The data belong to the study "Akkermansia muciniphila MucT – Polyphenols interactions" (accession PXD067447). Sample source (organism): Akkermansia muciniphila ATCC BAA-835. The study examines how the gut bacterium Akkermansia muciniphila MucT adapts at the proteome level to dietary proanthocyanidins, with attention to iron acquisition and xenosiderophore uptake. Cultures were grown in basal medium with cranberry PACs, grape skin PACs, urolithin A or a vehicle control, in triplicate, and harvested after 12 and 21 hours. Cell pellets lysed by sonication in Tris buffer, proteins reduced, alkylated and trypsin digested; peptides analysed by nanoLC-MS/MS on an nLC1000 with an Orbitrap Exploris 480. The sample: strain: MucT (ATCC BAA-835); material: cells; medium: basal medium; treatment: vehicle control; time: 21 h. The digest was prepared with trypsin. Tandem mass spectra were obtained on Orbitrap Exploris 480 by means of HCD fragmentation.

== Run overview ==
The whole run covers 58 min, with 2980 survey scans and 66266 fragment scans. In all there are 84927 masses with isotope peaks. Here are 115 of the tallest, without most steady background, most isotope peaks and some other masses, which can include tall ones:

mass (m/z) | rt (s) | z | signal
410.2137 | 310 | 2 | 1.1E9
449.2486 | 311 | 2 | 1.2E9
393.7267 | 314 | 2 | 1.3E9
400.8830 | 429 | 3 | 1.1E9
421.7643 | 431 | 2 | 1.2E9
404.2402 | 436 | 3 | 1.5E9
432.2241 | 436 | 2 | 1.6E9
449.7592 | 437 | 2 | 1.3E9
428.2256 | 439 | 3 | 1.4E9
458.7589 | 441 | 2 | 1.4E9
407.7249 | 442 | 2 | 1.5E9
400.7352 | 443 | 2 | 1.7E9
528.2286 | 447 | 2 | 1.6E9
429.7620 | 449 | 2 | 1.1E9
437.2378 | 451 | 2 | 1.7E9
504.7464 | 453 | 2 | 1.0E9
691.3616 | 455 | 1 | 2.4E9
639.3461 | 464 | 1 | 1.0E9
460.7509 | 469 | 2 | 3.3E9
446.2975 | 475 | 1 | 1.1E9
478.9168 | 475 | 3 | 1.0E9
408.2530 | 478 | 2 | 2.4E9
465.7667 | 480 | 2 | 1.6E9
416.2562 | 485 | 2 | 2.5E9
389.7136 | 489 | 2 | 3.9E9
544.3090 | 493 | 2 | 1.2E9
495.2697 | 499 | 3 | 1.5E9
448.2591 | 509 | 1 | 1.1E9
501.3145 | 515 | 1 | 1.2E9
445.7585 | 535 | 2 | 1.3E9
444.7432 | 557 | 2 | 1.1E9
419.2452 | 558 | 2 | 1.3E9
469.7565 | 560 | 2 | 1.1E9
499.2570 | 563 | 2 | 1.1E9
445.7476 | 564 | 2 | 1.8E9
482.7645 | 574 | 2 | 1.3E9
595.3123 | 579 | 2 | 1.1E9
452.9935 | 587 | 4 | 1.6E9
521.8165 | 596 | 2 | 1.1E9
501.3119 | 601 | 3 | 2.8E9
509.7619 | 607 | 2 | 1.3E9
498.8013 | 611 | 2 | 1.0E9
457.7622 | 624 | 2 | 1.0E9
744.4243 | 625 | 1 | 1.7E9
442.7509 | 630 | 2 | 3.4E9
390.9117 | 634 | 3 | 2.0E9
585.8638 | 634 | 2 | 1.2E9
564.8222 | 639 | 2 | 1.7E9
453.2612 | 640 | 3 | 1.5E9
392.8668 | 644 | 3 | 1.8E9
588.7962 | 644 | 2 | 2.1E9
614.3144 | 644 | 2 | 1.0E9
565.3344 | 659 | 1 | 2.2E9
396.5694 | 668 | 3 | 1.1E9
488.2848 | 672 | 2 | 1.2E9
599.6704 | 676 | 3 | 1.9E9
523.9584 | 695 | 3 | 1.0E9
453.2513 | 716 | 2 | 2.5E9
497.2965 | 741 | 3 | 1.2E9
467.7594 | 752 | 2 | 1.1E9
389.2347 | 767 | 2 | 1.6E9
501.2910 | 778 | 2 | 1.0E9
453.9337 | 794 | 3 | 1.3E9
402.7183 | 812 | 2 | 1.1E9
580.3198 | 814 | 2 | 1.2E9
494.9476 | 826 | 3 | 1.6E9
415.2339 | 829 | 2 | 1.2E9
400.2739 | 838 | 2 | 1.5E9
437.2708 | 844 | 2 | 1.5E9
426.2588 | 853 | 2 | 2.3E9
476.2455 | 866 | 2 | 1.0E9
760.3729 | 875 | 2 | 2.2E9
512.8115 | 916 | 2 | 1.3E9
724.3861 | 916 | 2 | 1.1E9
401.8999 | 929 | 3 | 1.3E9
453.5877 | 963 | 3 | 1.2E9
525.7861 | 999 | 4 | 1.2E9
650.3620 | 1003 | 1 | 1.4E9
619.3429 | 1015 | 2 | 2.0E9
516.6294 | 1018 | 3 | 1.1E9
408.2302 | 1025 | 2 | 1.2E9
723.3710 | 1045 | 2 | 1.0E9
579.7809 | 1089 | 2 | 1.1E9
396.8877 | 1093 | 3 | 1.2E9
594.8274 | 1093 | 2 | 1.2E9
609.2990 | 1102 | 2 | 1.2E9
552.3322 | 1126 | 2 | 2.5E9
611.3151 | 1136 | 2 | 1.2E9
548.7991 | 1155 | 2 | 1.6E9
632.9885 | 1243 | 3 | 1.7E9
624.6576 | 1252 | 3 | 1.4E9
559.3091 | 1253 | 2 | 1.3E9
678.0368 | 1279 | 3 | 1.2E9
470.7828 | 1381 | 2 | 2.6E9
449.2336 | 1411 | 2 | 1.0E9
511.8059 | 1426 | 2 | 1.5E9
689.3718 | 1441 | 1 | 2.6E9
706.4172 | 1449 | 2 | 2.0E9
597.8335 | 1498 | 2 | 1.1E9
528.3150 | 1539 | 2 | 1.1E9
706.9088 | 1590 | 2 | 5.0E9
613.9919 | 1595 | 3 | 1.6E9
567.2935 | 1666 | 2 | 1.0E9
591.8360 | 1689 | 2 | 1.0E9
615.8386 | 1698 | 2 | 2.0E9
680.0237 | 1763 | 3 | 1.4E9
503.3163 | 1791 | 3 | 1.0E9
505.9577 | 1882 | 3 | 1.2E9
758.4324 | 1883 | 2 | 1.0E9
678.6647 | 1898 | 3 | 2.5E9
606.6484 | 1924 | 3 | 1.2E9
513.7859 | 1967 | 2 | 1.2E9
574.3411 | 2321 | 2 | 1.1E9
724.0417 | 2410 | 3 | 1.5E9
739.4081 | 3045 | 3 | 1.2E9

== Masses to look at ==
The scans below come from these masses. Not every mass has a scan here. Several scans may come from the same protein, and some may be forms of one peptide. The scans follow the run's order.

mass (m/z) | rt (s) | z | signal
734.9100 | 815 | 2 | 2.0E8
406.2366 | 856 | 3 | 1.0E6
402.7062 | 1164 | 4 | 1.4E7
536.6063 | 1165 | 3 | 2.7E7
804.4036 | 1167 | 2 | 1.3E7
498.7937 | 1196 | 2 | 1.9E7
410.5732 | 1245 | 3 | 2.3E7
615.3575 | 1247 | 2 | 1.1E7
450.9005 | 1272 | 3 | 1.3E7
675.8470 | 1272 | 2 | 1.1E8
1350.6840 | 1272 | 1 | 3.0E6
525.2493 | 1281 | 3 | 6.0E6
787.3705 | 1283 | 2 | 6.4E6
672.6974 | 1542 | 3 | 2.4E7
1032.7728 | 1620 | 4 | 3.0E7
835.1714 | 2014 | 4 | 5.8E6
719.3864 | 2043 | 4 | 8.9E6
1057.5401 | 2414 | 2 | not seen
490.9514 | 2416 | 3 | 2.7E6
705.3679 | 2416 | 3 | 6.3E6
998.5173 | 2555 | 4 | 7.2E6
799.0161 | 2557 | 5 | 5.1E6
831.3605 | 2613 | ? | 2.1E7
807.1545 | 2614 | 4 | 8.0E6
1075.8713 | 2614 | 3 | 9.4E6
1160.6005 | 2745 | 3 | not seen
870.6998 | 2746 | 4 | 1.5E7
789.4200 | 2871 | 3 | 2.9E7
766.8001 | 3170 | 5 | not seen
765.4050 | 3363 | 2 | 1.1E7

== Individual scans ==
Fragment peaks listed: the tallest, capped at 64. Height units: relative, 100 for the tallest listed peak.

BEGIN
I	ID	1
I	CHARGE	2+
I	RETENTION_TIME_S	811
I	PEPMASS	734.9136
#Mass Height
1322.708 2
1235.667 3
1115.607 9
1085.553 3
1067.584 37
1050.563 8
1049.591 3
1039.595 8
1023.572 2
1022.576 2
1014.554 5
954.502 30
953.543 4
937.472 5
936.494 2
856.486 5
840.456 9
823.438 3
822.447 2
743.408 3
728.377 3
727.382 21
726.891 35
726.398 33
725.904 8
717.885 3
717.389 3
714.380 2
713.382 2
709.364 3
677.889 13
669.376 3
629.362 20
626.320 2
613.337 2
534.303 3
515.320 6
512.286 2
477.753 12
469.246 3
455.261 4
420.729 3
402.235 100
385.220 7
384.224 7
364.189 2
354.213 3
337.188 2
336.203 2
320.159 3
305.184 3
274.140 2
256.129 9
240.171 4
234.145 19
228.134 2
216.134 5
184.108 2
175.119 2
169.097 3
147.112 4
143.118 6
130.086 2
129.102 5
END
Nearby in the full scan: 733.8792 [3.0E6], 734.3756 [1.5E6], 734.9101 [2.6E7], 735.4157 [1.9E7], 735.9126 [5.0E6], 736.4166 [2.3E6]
Ion assignments: none made
Suggested sequence: not identified

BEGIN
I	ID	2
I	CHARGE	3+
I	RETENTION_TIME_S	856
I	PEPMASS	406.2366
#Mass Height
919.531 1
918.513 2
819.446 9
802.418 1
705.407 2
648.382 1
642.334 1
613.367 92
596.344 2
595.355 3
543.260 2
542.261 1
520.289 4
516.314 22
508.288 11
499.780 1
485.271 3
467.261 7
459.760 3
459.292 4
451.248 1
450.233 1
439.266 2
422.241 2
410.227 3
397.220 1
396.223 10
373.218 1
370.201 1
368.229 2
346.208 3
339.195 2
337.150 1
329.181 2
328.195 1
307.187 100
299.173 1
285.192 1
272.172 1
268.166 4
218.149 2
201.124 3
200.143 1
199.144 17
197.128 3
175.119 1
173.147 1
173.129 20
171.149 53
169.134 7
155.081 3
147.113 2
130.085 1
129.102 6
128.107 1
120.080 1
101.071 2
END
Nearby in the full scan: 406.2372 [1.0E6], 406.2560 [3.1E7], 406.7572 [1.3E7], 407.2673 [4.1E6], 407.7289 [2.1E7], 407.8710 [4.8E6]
Ion assignments: none made
Suggested sequence: unassigned
Some peaks fit a peptide that may have been co-isolated: TVPVNGKFTPR, charge 3, m/z 405.90; its peaks: 175.119 -> y1, 201.124 -> b2, 272.172 -> y2, 373.218 -> y3, 520.289 -> y4, 648.382 -> y5, 705.407 -> y6, 819.446 -> y7, 918.513 -> y8

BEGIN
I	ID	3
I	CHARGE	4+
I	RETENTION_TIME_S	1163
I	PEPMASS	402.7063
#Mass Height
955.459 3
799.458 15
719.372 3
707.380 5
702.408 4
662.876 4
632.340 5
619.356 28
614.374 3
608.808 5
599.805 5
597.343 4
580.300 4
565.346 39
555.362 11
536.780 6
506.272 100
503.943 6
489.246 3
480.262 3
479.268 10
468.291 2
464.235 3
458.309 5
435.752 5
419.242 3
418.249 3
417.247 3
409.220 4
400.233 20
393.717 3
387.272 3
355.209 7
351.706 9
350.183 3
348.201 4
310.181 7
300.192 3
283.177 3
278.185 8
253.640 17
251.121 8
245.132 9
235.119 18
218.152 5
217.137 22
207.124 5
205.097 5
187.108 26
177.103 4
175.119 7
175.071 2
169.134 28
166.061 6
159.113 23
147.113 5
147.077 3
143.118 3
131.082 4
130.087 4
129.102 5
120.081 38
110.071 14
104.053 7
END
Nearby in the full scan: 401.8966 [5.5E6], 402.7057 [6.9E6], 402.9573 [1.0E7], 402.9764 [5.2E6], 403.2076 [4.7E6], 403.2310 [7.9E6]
Ion assignments: 147.113 -> y1, 218.152 -> y2, 355.209 -> y3, 468.291 -> y4, 565.346 -> y5, 283.177 -> y5^2, 702.408 -> y6, 351.706 -> y6^2, 799.458 -> y7, 400.233 -> y7^2, 435.752 -> y8^2, 479.268 -> y9^2, 536.780 -> y10^2, 580.300 -> y11^2, 608.808 -> y12^2, 245.132 -> b2, 129.102 -> y1-H2O, 130.087 -> y1-NH3, 599.805 -> y12-H2O^2, 217.137 -> a2, 348.201 -> int(HPI), 419.242 -> int(PIHA), 104.053 -> immonium M, 110.071 -> immonium H, 120.081 -> immonium F
Suggested sequence: LMFGSDSAPHPIHAK - 0.99
Source protein: Dihydroorotase (pyrC, B2UP66)
Looks chimeric with: SVIPYAR, charge 2, m/z 403.23; its peaks: 175.119 -> y1, 187.108 -> b2, 300.192 -> b3, 409.220 -> y3, 506.272 -> y4, 619.356 -> y5

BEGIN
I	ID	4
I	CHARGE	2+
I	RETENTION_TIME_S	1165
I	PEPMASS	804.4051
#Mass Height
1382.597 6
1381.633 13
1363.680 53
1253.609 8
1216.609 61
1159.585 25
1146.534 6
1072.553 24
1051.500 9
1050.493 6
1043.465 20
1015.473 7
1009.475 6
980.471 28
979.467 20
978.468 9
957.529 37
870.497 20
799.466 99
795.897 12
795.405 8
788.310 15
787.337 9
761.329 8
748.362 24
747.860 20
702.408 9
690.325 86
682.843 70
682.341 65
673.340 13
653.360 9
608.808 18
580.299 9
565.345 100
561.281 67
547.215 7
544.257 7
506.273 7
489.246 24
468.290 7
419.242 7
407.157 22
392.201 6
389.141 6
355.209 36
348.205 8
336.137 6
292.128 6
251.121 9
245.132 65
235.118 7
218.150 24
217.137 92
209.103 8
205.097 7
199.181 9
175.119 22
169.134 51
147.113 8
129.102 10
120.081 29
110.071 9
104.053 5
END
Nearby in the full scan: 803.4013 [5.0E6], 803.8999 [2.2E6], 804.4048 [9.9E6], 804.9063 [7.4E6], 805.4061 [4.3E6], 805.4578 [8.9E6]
Same neutral mass as scan 3, in a different charge state and at about the same time. Recurring here: scan 3's y2, y3, y4, y5, y6, y7, y11^2 and y12^2.
Ion assignments: 147.113 -> y1, 218.150 -> y2, 355.209 -> y3, 468.290 -> y4, 565.345 -> y5, 702.408 -> y6, 799.466 -> y7, 870.497 -> y8, 957.529 -> y9, 1072.553 -> y10, 1159.585 -> y11, 580.299 -> y11^2, 1216.609 -> y12, 608.808 -> y12^2, 1363.680 -> y13, 682.341 -> y13^2, 747.860 -> y14^2, 245.132 -> b2, 392.201 -> b3, 1043.465 -> b10, 1253.609 -> b12, 129.102 -> y1-H2O, 673.340 -> y13-H2O^2, 217.137 -> a2, 1015.473 -> a10, 795.405 -> precursor-H2O^2, 795.897 -> precursor-NH3^2, 205.097 -> int(FG), 209.103 -> int(HA), 235.118 -> int(PH), 292.128 -> int(FGS), 336.137 -> int(MFG), 348.205 -> int(HPI), 407.157 -> int(FGSD), 419.242 -> int(PIHA), 104.053 -> immonium M, 110.071 -> immonium H, 120.081 -> immonium F, 682.843 -> y13^2 M+1, 748.362 -> y14^2 M+1
Suggested sequence: LMFGSDSAPHPIHAK - 0.99
Source protein: Dihydroorotase (pyrC, B2UP66)

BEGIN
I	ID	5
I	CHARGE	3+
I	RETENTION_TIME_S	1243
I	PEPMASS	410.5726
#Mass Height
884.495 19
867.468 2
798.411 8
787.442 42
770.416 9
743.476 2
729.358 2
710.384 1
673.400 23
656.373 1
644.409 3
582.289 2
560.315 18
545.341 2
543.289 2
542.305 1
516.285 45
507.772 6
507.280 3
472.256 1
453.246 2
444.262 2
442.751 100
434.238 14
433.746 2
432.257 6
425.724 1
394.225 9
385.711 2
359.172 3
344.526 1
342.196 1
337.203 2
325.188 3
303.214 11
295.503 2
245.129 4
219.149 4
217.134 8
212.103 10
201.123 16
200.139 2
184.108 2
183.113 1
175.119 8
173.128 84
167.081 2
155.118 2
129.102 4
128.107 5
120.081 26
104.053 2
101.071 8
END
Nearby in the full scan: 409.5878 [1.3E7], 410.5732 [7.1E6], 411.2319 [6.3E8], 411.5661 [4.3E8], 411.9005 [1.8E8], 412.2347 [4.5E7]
Ion assignments: 175.119 -> y1, 303.214 -> y2, 545.341 -> y4, 644.409 -> y5, 743.476 -> y6, 245.129 -> b2, 359.172 -> b3, 200.139 -> y3-NH3^2, 217.134 -> a2, 101.071 -> immonium Q, 104.053 -> immonium M
Suggested sequence: MLNQVVELKR - 0.90
Source protein: FeS assembly SUF system protein SufT (Amuc_1600, B2ULN3)
Looks chimeric with: TVFPNLQEKR, charge 3, m/z 411.23; its peaks: 201.123 -> b2, 432.257 -> y3, 560.315 -> y4, 673.400 -> y5, 787.442 -> y6, 884.495 -> y7

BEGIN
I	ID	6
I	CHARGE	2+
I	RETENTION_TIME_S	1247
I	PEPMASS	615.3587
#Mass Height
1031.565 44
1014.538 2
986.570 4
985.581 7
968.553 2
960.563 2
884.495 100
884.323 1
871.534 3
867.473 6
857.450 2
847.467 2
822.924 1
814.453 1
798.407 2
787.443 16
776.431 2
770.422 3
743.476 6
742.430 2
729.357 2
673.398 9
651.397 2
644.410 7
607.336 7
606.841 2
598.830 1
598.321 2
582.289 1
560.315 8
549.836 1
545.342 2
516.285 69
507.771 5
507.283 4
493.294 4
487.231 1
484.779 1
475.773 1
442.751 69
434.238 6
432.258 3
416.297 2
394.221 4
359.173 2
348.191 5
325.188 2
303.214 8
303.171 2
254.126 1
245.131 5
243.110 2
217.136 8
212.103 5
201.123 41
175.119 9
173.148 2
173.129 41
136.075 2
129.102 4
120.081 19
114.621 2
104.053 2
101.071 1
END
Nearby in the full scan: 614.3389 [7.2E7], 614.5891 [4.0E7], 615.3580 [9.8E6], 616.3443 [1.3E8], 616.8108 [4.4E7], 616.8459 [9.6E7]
The same neutral mass as scan 5, in a different charge state and at about the same time. The peaks in common include that scan's b2, b3, y1, y2, y4, y5 and y6.
Ion assignments: 175.119 -> y1, 303.214 -> y2, 416.297 -> y3, 545.342 -> y4, 644.410 -> y5, 743.476 -> y6, 871.534 -> y7, 985.581 -> y8, 493.294 -> y8^2, 549.836 -> y9^2, 245.131 -> b2, 359.173 -> b3, 487.231 -> b4, 968.553 -> y8-NH3, 484.779 -> y8-NH3^2, 217.136 -> a2, 606.841 -> precursor-NH3^2, 101.071 -> immonium Q, 104.053 -> immonium M
Suggested sequence: MLNQVVELKR - 0.90
Source protein: FeS assembly SUF system protein SufT (Amuc_1600, B2ULN3)
Looks chimeric with: TVFPNLQEKR, charge 2, m/z 616.34; its peaks: 201.123 -> b2, 348.191 -> b3, 432.258 -> y3, 560.315 -> y4, 673.398 -> y5, 787.443 -> y6, 884.495 -> y7, 1031.565 -> y8

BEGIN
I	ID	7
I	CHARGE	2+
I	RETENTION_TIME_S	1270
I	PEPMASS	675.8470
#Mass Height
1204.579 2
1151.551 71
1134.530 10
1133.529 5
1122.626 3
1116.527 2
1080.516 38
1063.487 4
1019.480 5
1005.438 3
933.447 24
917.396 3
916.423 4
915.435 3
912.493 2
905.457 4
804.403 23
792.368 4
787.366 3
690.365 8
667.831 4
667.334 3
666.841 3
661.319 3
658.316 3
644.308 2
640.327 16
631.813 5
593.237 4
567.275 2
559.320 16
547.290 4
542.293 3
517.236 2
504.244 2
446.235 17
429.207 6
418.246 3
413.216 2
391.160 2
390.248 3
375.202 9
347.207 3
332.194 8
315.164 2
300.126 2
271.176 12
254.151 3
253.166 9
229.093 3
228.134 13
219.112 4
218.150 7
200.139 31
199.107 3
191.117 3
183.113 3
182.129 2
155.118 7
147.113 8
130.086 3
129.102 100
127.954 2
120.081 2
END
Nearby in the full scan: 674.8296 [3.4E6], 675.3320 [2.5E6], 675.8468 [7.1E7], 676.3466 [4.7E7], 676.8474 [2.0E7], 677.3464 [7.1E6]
Ion assignments: 147.113 -> y1, 218.150 -> y2, 332.194 -> y3, 446.235 -> y4, 559.320 -> y5, 690.365 -> y6, 804.403 -> y7, 933.447 -> y8, 1080.516 -> y9, 1151.551 -> y10, 640.327 -> y11^2, 200.139 -> b2, 271.176 -> b3, 418.246 -> b4, 547.290 -> b5, 792.368 -> b7, 905.457 -> b8, 567.275 -> b10^2, 1204.579 -> b11, 129.102 -> y1-H2O, 130.086 -> y1-NH3, 315.164 -> y3-NH3, 429.207 -> y4-NH3, 542.293 -> y5-NH3, 915.435 -> y8-H2O, 916.423 -> y8-NH3, 1063.487 -> y9-NH3, 1134.530 -> y10-NH3, 631.813 -> y11-NH3^2, 182.129 -> b2-H2O, 183.113 -> b2-NH3, 253.166 -> b3-H2O, 254.151 -> b3-NH3, 644.308 -> b6-NH3, 390.248 -> a4, 666.841 -> precursor-H2O^2, 667.334 -> precursor-NH3^2, 191.117 -> int(AF-CO), 219.112 -> int(AF), 228.134 -> int(LN), 229.093 -> int(NN), 347.207 -> int(KAF), 391.160 -> int(FEN), 413.216 -> int(LNNA), 120.081 -> immonium F, 667.831 -> precursor-NH3^2 M+1
Suggested sequence: AKAFENMLNNAK - 0.99
Source protein: Band 7 protein (Amuc_1175, B2URB5)

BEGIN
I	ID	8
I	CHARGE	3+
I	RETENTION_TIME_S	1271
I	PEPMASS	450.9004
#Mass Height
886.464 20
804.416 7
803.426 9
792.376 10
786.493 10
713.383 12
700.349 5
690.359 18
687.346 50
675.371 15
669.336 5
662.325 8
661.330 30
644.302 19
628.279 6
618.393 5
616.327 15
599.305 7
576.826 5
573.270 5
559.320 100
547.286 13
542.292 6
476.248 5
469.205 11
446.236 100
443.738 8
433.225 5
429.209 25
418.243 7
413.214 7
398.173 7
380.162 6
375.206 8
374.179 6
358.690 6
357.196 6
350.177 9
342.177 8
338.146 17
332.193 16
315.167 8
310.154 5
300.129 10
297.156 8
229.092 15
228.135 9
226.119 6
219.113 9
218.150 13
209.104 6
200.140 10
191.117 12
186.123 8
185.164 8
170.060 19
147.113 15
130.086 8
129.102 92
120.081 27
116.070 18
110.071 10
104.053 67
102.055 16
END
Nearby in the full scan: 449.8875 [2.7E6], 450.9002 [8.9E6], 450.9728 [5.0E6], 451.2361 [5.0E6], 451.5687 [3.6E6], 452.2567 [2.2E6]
The same neutral mass as scan 7, at another charge and at about the same time. The peaks in common include scan 7's b5, b7, y1, y2, y3, y4, y5 and y6.
Ion assignments: 147.113 -> y1, 218.150 -> y2, 332.193 -> y3, 446.236 -> y4, 559.320 -> y5, 690.359 -> y6, 200.140 -> b2, 418.243 -> b4, 547.286 -> b5, 661.330 -> b6, 792.376 -> b7, 129.102 -> y1-H2O, 130.086 -> y1-NH3, 315.167 -> y3-NH3, 429.209 -> y4-NH3, 542.292 -> y5-NH3, 644.302 -> b6-NH3, 191.117 -> int(AF-CO), 219.113 -> int(AF), 228.135 -> int(LN), 229.092 -> int(NN), 300.129 -> int(NNA), 342.177 -> int(LNN), 413.214 -> int(LNNA), 476.248 -> int(KAFE), 102.055 -> immonium E, 104.053 -> immonium M, 120.081 -> immonium F
Suggested sequence: AKAFENMLNNAK - 0.99
Source protein: Band 7 protein (Amuc_1175, B2URB5)

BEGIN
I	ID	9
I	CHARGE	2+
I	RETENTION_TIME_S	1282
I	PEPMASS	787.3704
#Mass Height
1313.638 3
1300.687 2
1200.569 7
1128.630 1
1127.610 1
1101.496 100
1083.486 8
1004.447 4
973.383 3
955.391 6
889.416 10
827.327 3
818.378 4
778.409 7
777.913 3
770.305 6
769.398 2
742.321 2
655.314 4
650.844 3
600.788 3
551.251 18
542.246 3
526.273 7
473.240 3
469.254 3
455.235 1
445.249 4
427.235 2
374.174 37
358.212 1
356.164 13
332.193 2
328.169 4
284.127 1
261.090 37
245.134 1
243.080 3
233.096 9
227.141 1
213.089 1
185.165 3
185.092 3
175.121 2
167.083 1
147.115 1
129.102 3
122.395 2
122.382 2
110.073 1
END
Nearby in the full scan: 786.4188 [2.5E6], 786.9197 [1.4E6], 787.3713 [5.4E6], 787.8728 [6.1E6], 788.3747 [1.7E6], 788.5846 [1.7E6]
Ion assignments: 147.115 -> y1, 332.193 -> y3, 469.254 -> y4, 526.273 -> y5, 655.314 -> y6, 818.378 -> y7, 889.416 -> y8, 1004.447 -> y9, 1101.496 -> y10, 551.251 -> y10^2, 1200.569 -> y11, 600.788 -> y11^2, 1313.638 -> y12, 261.090 -> b2, 374.174 -> b3, 473.240 -> b4, 129.102 -> y1-H2O, 1083.486 -> y10-H2O, 542.246 -> y10-H2O^2, 243.080 -> b2-H2O, 356.164 -> b3-H2O, 455.235 -> b4-H2O, 233.096 -> a2, 445.249 -> a4, 185.092 -> int(PD-CO), 213.089 -> int(PD), 245.134 -> int(ML), 110.073 -> immonium H
Suggested sequence: EMLVPDAYEGHGQK - 0.99
Source protein: Dihydroorotase (pyrC, B2UP66)

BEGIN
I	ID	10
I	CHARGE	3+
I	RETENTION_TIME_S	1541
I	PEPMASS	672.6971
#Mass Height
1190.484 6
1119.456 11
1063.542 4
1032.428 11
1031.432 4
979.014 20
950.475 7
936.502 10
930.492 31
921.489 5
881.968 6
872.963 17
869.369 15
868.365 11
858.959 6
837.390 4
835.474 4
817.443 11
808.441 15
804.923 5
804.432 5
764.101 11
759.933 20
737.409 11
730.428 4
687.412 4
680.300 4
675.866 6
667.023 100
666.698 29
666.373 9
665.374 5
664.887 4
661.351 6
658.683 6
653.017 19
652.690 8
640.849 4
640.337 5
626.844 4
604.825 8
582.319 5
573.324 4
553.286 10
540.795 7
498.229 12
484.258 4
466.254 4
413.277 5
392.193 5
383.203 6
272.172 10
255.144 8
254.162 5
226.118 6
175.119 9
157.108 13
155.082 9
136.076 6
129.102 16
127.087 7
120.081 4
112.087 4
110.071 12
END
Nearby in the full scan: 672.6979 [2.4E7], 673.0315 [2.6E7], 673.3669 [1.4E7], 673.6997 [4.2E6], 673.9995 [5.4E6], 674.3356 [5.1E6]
Ion assignments: 175.119 -> y1, 272.172 -> y2, 466.254 -> y4, 553.286 -> y5, 666.373 -> y6, 737.409 -> y7, 808.441 -> y8, 936.502 -> y9, 759.933 -> y14^2, 817.443 -> y15^2, 881.968 -> y16^2, 930.492 -> y17^2, 254.162 -> b2, 383.203 -> b3, 498.229 -> b4, 392.193 -> b6^2, 484.258 -> b8^2, 540.795 -> b9^2, 604.825 -> b10^2, 640.337 -> b11^2, 675.866 -> b12^2, 804.432 -> b15^2, 872.963 -> b16^2, 921.489 -> b17^2, 157.108 -> y1-H2O, 255.144 -> y2-NH3, 573.324 -> y11-NH3^2, 837.390 -> b7-NH3, 950.475 -> b8-NH3, 666.698 -> precursor-H2O^3, 667.023 -> precursor-NH3^3, 110.071 -> immonium H, 112.087 -> immonium R-NH3
Suggested sequence: RPEDREALLQAALSGHPR - 0.99
Source protein: Dihydroorotase (pyrC, B2UP66)

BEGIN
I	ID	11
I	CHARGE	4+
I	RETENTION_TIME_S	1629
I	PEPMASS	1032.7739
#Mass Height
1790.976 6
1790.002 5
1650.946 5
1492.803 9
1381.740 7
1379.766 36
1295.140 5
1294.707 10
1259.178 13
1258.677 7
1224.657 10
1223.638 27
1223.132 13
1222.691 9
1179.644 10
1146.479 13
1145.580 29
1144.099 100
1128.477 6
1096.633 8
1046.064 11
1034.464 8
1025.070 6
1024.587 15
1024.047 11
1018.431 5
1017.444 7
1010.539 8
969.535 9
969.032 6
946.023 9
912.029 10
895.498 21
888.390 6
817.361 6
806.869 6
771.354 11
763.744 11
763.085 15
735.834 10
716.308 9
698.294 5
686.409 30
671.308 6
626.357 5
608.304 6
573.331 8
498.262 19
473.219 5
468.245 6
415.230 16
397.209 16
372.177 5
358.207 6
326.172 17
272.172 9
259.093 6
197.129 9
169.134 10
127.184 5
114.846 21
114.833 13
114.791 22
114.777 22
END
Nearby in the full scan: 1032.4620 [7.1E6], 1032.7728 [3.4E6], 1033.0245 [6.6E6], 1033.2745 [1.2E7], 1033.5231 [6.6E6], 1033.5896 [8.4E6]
Ion assignments: none made
Suggested sequence: no peptide assigned
Some peaks fit a peptide that may have been co-isolated: IETTKIPADRIGELIGPGGK, charge 2, m/z 1033.09; its peaks: 358.207 -> y4, 415.230 -> y5, 686.409 -> b6, 1379.766 -> y14, 1650.946 -> b15

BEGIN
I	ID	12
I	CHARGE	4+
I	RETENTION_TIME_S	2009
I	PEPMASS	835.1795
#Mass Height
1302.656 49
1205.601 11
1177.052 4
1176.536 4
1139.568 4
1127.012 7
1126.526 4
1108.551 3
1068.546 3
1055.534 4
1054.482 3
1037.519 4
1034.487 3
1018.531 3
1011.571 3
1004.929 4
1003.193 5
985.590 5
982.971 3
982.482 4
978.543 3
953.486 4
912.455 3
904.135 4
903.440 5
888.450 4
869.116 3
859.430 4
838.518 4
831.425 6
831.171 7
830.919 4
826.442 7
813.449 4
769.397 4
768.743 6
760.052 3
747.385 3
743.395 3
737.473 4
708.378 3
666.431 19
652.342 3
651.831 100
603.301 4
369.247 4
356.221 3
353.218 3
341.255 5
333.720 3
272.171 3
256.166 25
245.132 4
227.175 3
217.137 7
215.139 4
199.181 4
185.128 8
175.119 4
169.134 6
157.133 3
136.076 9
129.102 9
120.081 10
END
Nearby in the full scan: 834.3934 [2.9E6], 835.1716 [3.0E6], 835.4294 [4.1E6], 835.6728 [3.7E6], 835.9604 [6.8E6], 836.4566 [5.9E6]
Ion assignments: 175.119 -> y1, 272.171 -> y2, 666.431 -> y6, 333.720 -> y6^2, 737.473 -> y7, 838.518 -> y8, 985.590 -> y9, 245.132 -> b2, 1126.526 -> b23^2, 217.137 -> a2, 120.081 -> immonium F
Suggested sequence: LMFGSDSAPHPIHAKEACGCAAGVFTAPIALPR isolated at M+2 - 0.90
Source protein: Dihydroorotase (pyrC, B2UP66)

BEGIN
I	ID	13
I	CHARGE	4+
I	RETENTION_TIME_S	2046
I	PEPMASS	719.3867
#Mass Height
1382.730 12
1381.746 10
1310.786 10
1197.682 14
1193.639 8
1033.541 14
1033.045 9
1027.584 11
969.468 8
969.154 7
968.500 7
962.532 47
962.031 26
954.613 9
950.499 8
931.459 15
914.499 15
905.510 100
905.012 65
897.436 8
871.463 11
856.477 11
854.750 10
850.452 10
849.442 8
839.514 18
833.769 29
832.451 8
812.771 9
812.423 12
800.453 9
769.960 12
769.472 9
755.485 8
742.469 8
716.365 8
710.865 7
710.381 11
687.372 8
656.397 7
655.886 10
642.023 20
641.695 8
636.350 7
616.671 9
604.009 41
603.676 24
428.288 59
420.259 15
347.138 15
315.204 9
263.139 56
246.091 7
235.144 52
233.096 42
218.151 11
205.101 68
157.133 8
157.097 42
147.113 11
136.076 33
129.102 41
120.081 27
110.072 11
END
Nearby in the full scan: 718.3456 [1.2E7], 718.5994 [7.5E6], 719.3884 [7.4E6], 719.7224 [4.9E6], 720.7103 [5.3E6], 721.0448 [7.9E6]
Ion assignments: 147.113 -> y1, 218.151 -> y2, 315.204 -> y3, 687.372 -> y6, 800.453 -> y7, 914.499 -> y8, 1027.584 -> y9, 1197.682 -> y11, 1310.786 -> y12, 655.886 -> y12^2, 833.769 -> y24^3, 871.463 -> y25^3, 263.139 -> b2, 129.102 -> y1-H2O, 235.144 -> a2, 136.076 -> immonium Y
Suggested sequence: VYLPSGKDAEGNM[+15.9949]SVLGILNLDKEPAK - 0.90
Source protein: Band 7 protein (Amuc_1175, B2URB5)

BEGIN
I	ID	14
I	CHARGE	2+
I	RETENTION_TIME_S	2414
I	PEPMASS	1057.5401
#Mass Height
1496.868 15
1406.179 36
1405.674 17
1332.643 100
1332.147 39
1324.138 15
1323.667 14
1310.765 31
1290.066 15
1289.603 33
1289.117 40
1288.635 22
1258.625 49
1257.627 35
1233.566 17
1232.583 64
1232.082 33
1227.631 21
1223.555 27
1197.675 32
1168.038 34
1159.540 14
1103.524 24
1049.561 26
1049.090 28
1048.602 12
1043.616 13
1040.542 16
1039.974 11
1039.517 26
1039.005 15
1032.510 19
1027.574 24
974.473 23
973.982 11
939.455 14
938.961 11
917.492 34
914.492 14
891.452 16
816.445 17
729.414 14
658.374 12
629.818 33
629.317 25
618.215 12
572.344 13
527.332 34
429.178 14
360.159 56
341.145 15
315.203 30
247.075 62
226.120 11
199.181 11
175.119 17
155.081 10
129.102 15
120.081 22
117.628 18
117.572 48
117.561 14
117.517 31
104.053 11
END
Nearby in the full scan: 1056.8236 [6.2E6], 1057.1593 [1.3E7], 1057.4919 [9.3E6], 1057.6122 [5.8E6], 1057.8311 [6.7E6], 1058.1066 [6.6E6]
Relative to scan 13, this peptide measures about 760.45 Da lighter. The peaks in common include scan 13's y3, y8, y9, y11 and y12.
Ion assignments: 315.203 -> y3, 572.344 -> y5, 914.492 -> y8, 1027.574 -> y9, 1197.675 -> y11, 1310.765 -> y12, 1496.868 -> y14, 618.215 -> b6, 129.102 -> y1-H2O, 891.452 -> b17-H2O^2, 104.053 -> immonium M
Suggested sequence: DAEGNMSVLGILNLDKEPAK - 0.90
Source protein: Band 7 protein (Amuc_1175, B2URB5)

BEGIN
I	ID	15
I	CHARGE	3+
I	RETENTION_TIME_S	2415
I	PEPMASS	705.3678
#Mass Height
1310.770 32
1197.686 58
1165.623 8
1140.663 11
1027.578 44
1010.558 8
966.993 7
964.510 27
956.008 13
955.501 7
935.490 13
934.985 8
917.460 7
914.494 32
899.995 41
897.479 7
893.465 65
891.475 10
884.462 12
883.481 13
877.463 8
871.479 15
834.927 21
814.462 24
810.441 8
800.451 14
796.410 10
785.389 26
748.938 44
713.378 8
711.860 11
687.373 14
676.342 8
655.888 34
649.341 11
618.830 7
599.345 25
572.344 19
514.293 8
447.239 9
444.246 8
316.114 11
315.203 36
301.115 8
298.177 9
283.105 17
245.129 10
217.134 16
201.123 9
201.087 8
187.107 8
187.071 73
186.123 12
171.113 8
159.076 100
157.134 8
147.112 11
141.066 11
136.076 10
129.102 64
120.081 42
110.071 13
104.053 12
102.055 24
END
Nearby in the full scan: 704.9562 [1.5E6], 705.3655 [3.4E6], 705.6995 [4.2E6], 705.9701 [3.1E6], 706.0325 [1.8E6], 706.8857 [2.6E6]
The same neutral mass as scan 14, in a different charge state and at about the same time. The peaks in common include scan 14's y3, y5, y8, y9, y11 and y12.
Ion assignments: 147.112 -> y1, 315.203 -> y3, 444.246 -> y4, 572.344 -> y5, 687.373 -> y6, 800.451 -> y7, 914.494 -> y8, 1027.578 -> y9, 514.293 -> y9^2, 1140.663 -> y10, 1197.686 -> y11, 599.345 -> y11^2, 1310.770 -> y12, 655.888 -> y12^2, 748.938 -> y14^2, 814.462 -> y15^2, 871.479 -> y16^2, 899.995 -> y17^2, 964.510 -> y18^2, 187.071 -> b2, 316.114 -> b3, 129.102 -> y1-H2O, 201.123 -> y2-NH3, 298.177 -> y3-NH3, 1010.558 -> y9-NH3, 891.475 -> y17-NH3^2, 955.501 -> y18-H2O^2, 956.008 -> y18-NH3^2, 159.076 -> a2, 171.113 -> int(LG), 187.107 -> int(SV), 201.087 -> int(AE), 283.105 -> int(EGN-H2O), 301.115 -> int(EGN), 102.055 -> immonium E, 104.053 -> immonium M
Suggested sequence: DAEGNMSVLGILNLDKEPAK - 0.99
Source protein: Band 7 protein (Amuc_1175, B2URB5)

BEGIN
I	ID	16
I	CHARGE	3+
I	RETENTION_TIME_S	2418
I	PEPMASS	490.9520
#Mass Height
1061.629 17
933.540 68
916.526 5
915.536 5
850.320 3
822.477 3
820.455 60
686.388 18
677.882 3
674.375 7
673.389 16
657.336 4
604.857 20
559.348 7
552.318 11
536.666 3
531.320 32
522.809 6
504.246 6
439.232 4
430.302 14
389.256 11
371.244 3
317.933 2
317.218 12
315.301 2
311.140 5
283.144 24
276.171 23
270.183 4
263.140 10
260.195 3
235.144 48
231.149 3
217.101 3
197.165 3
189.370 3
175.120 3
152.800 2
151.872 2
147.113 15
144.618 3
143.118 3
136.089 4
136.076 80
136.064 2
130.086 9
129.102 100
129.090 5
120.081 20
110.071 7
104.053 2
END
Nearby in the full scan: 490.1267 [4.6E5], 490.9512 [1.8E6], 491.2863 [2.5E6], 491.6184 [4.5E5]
Ion assignments: 147.113 -> y1, 260.195 -> y2, 317.218 -> y3, 430.302 -> y4, 559.348 -> y5, 673.389 -> y6, 820.455 -> y7, 933.540 -> y8, 1061.629 -> y9, 531.320 -> y9^2, 604.857 -> y10^2, 686.388 -> y11^2, 263.140 -> b2, 129.102 -> y1-H2O, 130.086 -> y1-NH3, 915.536 -> y8-H2O, 522.809 -> y9-NH3^2, 235.144 -> a2, 276.171 -> int(FK), 283.144 -> int(YF-CO), 311.140 -> int(YF), 389.256 -> int(FKI), 439.232 -> int(YFK), 504.246 -> int(IFNE), 552.318 -> int(YFKI), 120.081 -> immonium F, 136.076 -> immonium Y
Suggested sequence: VYFKIFNELGIK - 0.99
Source protein: Alpha-1,2-fucosyltransferase (Amuc_2087, B2UPL8)

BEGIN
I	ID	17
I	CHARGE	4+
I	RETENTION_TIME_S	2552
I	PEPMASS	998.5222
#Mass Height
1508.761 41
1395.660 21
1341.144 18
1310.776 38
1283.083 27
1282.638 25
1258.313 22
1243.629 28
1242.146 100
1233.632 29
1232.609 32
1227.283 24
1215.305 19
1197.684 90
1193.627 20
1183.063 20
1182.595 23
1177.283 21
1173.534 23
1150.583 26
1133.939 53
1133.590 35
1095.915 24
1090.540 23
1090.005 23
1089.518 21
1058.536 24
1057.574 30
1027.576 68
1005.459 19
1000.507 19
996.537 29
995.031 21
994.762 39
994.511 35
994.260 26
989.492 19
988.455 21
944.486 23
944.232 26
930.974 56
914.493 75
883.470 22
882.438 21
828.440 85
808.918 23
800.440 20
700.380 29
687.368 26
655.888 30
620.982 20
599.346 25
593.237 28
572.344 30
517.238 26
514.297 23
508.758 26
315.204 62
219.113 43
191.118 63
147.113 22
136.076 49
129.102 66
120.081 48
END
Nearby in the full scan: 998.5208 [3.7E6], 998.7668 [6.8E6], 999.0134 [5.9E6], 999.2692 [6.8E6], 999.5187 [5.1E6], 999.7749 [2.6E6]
Compared with scan 15, the neutral mass is about 1876.98 Da heavier. Shared peaks include that scan's y7, y8, y9, y9^2, y11, y11^2, y12 and y12^2.
Ion assignments: 147.113 -> y1, 315.204 -> y3, 572.344 -> y5, 687.368 -> y6, 800.440 -> y7, 914.493 -> y8, 1027.576 -> y9, 514.297 -> y9^2, 1197.684 -> y11, 599.346 -> y11^2, 1310.776 -> y12, 655.888 -> y12^2, 1193.627 -> y23^2, 1242.146 -> y24^2, 828.440 -> y24^3, 1095.915 -> y31^3, 1133.590 -> y32^3, 1177.283 -> y33^3, 1215.305 -> y34^3, 1258.313 -> y35^3, 219.113 -> b2, 593.237 -> b5, 1005.459 -> b9, 1232.609 -> b11, 1395.660 -> b12, 1508.761 -> b13, 1341.144 -> b25^2, 129.102 -> y1-H2O, 1233.632 -> y24-NH3^2, 930.974 -> b17-NH3^2, 1283.083 -> b24-NH3^2, 191.118 -> a2, 994.260 -> precursor-NH3^4, 120.081 -> immonium F, 136.076 -> immonium Y, 994.511 -> precursor-NH3^4 M+1, 994.762 -> precursor-NH3^4 M+2
Suggested sequence: AFENMLNNAKVYLPSGKDAEGNMSVLGILNLDKEPAK - 0.90
Source protein: Band 7 protein (Amuc_1175, B2URB5)

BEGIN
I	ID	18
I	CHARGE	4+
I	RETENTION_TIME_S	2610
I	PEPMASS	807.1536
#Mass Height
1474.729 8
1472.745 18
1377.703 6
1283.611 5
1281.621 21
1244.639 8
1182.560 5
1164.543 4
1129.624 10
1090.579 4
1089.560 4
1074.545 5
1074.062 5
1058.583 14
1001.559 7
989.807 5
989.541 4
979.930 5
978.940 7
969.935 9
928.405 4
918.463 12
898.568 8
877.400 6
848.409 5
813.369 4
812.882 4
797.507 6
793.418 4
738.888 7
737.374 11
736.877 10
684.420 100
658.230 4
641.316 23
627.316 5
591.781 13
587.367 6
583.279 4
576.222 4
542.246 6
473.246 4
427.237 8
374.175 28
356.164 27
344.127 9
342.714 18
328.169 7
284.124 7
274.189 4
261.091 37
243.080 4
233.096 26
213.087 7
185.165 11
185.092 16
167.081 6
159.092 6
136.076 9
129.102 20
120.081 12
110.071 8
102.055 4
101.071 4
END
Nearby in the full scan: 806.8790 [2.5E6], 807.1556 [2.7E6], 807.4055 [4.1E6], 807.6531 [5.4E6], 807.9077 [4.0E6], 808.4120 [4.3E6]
Relative to scan 9, this peptide measures about 1651.86 Da heavier. Shared peaks include that scan's b2, b3 and b4.
Ion assignments: 587.367 -> y4, 684.420 -> y5, 342.714 -> y5^2, 797.507 -> y6, 898.568 -> y7, 1001.559 -> y8, 1058.583 -> y9, 1129.624 -> y10, 1244.639 -> y11, 1472.745 -> y13, 736.877 -> y13^2, 1089.560 -> y20^2, 918.463 -> y25^3, 261.091 -> b2, 374.175 -> b3, 473.246 -> b4, 1164.543 -> b22^2, 1474.729 -> y27-NH3^2, 243.080 -> b2-H2O, 356.164 -> b3-H2O, 102.055 -> a1, 233.096 -> a2, 185.092 -> int(PD-CO), 213.087 -> int(PD), 284.124 -> int(PDA), 328.169 -> int(VPM), 344.127 -> int(PMD), 427.237 -> int(VVPM), 101.071 -> immonium Q, 110.071 -> immonium H, 136.076 -> immonium Y, 159.092 -> immonium W, 737.374 -> y13^2 M+1
Suggested sequence: EMLVPDAYEGHGQKVVPMDAGCTIPWRLI - 0.90
Source protein: Dihydroorotase (pyrC, B2UP66)

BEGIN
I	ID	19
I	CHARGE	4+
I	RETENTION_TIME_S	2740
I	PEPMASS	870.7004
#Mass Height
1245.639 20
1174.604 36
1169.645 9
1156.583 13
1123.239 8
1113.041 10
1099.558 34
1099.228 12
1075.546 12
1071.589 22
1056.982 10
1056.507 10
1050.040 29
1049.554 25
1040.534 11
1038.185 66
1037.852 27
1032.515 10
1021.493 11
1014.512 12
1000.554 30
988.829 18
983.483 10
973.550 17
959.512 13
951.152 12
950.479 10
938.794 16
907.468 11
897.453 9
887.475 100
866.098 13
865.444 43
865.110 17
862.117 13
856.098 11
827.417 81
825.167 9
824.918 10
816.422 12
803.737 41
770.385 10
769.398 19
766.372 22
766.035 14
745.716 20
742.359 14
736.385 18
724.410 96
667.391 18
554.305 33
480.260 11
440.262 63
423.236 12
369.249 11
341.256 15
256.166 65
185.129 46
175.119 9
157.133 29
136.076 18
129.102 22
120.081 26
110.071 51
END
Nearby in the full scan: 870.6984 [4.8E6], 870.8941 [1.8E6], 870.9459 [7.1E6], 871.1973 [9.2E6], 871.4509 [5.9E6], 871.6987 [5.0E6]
Ion assignments: 175.119 -> y1, 440.262 -> y4, 554.305 -> y5, 667.391 -> y6, 724.410 -> y7, 887.475 -> y8, 1000.554 -> y9, 1071.589 -> y10, 1174.604 -> y11, 1245.639 -> y12, 907.468 -> y26^3, 950.479 -> y27^3, 988.829 -> y28^3, 1037.852 -> y29^3, 1075.546 -> y30^3, 1099.228 -> y31^3, 185.129 -> b2, 256.166 -> b3, 369.249 -> b4, 897.453 -> b8, 1049.554 -> b20^2, 745.716 -> b21^3, 769.398 -> b22^3, 803.737 -> b23^3, 827.417 -> b24^3, 865.110 -> b25^3, 423.236 -> y4-NH3, 1040.534 -> b20-H2O^2, 157.133 -> a2, 341.256 -> a4, 110.071 -> immonium H, 120.081 -> immonium F, 136.076 -> immonium Y, 865.444 -> b25^3 M+1, 1038.185 -> y29^3 M+1, 1099.558 -> y31^3 M+1
Suggested sequence: LAALFDEHGALDRLQGFVSGHACALYGLNPPAR - 0.99
Source protein: Dihydroorotase (pyrC, B2UP66)

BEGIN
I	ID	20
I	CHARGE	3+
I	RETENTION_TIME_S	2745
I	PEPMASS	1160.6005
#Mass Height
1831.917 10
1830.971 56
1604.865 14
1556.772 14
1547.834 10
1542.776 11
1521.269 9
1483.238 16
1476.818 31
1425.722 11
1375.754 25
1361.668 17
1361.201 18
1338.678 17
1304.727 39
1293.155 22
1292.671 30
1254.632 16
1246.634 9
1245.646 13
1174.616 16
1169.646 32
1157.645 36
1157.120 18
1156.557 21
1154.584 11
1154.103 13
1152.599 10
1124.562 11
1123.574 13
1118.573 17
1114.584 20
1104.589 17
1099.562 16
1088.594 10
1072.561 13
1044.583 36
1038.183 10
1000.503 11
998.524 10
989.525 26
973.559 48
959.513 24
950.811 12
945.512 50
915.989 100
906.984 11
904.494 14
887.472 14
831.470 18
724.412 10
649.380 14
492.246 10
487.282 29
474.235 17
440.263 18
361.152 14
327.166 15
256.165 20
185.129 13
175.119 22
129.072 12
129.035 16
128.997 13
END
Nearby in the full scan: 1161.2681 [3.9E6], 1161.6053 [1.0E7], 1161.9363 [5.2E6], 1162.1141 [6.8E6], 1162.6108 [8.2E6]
The same neutral mass as scan 19, in a different charge state and at about the same time. The peaks in common include that scan's b2, b3, y1, y4, y7, y8, y11 and y12.
Ion assignments: 175.119 -> y1, 440.263 -> y4, 724.412 -> y7, 887.472 -> y8, 1174.616 -> y11, 1245.646 -> y12, 185.129 -> b2, 256.165 -> b3, 1254.632 -> y24-H2O^2, 1154.584 -> precursor-H2O^3
Suggested sequence: LAALFDEHGALDRLQGFVSGHACALYGLNPPAR - 0.90
Source protein: Dihydroorotase (pyrC, B2UP66)
Looks chimeric with: SGISFPEGATAFLVNGNSSLVVR, charge 2, m/z 1161.60; its peaks: 492.246 -> b5, 831.470 -> y8, 945.512 -> y9, 1044.583 -> y10, 1304.727 -> y12, 1476.818 -> y14, 1830.971 -> y18

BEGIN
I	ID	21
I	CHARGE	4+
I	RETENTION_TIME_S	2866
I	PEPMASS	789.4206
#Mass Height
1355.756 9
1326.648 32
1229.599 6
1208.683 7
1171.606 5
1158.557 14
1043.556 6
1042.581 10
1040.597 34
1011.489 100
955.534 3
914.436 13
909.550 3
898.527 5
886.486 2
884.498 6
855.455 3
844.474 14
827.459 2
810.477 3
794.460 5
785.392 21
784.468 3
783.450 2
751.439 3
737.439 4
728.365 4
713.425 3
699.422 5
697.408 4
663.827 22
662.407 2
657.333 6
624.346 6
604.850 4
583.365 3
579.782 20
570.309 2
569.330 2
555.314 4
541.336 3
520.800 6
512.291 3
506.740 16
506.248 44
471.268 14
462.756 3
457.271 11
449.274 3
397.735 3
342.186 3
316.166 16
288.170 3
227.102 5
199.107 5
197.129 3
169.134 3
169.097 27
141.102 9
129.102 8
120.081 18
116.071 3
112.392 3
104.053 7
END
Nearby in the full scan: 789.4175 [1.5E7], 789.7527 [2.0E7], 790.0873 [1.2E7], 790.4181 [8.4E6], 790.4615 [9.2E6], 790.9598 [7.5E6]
Ion assignments: 713.425 -> y5, 827.459 -> y6, 886.486 -> y14^2, 1326.648 -> b12, 663.827 -> b12^2, 1040.597 -> y17-H2O^2, 104.053 -> immonium M, 120.081 -> immonium F
Suggested sequence: M[+15.9949]YGELAAASFLRGEGFSVLRRNWRPVR - 0.30; or other - 0.70
Source protein: UPF0102 protein AMLFYP55_00337 (AMLFYP55_00337, A0A6N2RDQ2), if the peptide is right
Looks chimeric with: MPIKINFPVPAFPEGASFFTR, charge 3, m/z 789.42; its peaks: 342.186 -> b3, 583.365 -> b5, 657.333 -> y5, 697.408 -> b6, 728.365 -> y6, 785.392 -> y7, 844.474 -> b7, 914.436 -> y8, 1011.489 -> y9, 1158.557 -> y10, 1208.683 -> b11, 1355.756 -> b12

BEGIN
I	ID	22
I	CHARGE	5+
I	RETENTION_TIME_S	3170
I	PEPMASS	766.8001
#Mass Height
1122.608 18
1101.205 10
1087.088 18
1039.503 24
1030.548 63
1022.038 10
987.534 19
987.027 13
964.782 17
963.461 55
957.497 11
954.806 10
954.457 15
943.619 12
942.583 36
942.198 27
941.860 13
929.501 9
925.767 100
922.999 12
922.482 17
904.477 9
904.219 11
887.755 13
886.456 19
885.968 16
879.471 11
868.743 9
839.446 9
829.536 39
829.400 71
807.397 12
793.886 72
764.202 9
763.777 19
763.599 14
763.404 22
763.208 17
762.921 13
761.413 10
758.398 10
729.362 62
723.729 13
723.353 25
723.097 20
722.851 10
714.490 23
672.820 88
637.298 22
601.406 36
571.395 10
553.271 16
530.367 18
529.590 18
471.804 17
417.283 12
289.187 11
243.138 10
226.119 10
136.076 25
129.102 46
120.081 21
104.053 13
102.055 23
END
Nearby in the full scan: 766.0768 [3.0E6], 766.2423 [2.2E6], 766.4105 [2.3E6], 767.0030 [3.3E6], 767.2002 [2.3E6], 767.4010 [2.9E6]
Ion assignments: none made
Suggested sequence: unassigned

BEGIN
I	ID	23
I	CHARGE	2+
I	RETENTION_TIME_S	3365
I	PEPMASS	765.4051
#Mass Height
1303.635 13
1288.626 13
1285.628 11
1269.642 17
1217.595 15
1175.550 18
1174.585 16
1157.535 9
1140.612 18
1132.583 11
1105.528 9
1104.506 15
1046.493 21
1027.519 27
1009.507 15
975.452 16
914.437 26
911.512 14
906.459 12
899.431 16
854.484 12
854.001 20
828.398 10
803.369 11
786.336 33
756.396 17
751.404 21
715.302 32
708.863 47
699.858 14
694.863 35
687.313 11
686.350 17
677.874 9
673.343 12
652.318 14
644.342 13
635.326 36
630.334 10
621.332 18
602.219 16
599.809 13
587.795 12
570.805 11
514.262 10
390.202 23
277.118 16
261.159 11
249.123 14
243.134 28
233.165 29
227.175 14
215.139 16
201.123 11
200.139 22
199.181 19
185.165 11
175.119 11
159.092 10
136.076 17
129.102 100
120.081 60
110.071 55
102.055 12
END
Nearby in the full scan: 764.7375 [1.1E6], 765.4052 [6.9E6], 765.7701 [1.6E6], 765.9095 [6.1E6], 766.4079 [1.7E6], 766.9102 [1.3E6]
Ion assignments: 261.159 -> y2, 390.202 -> y3, 630.334 -> b5, 914.437 -> b7, 1027.519 -> b8, 514.262 -> b8^2, 1140.612 -> b9, 570.805 -> b9^2, 1269.642 -> b10, 635.326 -> b10^2, 129.102 -> y1-H2O, 1009.507 -> b8-H2O, 756.396 -> precursor-H2O^2, 102.055 -> immonium E, 110.071 -> immonium H
Suggested sequence: SRK[+42.0106]CIM[+15.9949]HIIENK - 0.25; or other - 0.75
Source protein: Uncharacterized protein (CXU22_02290, A0A2N8HGJ5), if the peptide is right

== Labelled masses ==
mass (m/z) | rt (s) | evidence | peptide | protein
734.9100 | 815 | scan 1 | no label | -
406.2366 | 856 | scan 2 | no label | -
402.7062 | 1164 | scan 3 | LMFGSDSAPHPIHAK | pyrC
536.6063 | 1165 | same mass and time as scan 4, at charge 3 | LMFGSDSAPHPIHAK | pyrC
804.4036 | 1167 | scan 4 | LMFGSDSAPHPIHAK | pyrC
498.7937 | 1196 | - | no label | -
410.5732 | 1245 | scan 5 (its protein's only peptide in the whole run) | MLNQVVELKR | FeS assembly SUF system protein SufT (B2ULN3) (rests on one peptide)
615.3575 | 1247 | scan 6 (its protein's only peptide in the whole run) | MLNQVVELKR | FeS assembly SUF system protein SufT (B2ULN3) (rests on one peptide)
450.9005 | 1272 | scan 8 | AKAFENMLNNAK | Band 7 protein (B2URB5)
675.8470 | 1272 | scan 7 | AKAFENMLNNAK | Band 7 protein (B2URB5)
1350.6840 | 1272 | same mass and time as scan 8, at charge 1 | AKAFENMLNNAK | Band 7 protein (B2URB5)
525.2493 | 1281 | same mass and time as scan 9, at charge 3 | EMLVPDAYEGHGQK | pyrC
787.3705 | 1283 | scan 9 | EMLVPDAYEGHGQK | pyrC
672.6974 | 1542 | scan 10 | RPEDREALLQAALSGHPR | pyrC
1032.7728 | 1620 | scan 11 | no label | -
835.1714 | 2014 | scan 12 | LMFGSDSAPHPIHAKEACGCAAGVFTAPIALPR isolated at M+2 | pyrC
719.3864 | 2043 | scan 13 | VYLPSGKDAEGNM[+15.9949]SVLGILNLDKEPAK | Band 7 protein (B2URB5)
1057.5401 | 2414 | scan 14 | DAEGNMSVLGILNLDKEPAK | Band 7 protein (B2URB5)
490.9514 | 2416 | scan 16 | VYFKIFNELGIK | Alpha-1,2-fucosyltransferase (B2UPL8)
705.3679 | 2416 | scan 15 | DAEGNMSVLGILNLDKEPAK | Band 7 protein (B2URB5)
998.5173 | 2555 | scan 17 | AFENMLNNAKVYLPSGKDAEGNMSVLGILNLDKEPAK | Band 7 protein (B2URB5)
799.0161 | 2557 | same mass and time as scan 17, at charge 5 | AFENMLNNAKVYLPSGKDAEGNMSVLGILNLDKEPAK | Band 7 protein (B2URB5)
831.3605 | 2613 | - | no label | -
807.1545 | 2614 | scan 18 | EMLVPDAYEGHGQKVVPMDAGCTIPWRLI | pyrC
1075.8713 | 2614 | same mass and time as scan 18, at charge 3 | EMLVPDAYEGHGQKVVPMDAGCTIPWRLI | pyrC
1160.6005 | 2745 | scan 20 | LAALFDEHGALDRLQGFVSGHACALYGLNPPAR | pyrC
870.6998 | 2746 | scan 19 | LAALFDEHGALDRLQGFVSGHACALYGLNPPAR | pyrC
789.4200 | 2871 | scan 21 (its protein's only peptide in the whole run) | M[+15.9949]YGELAAASFLRGEGFSVLRRNWRPVR (only a guess) | UPF0102 protein AMLFYP55_00337 (A0A6N2RDQ2), if the peptide is right (rests on one peptide)
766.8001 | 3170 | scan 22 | no label | -
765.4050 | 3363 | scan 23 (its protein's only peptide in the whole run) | SRK[+42.0106]CIM[+15.9949]HIIENK (only a guess) | Uncharacterized protein (A0A2N8HGJ5), if the peptide is right (rests on one peptide)

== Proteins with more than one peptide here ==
- Scans 3, 4, 9, 10, 12, 18, 19 and 20: 6 peptides of Dihydroorotase (pyrC, B2UP66). These scans cover residues 214-297 and 305-333 of its 333 residues.
- Scans 7, 8, 13, 14, 15 and 17: 4 peptides of Band 7 protein (Amuc_1175, B2URB5). These scans cover residues 312-350 of its 350 residues.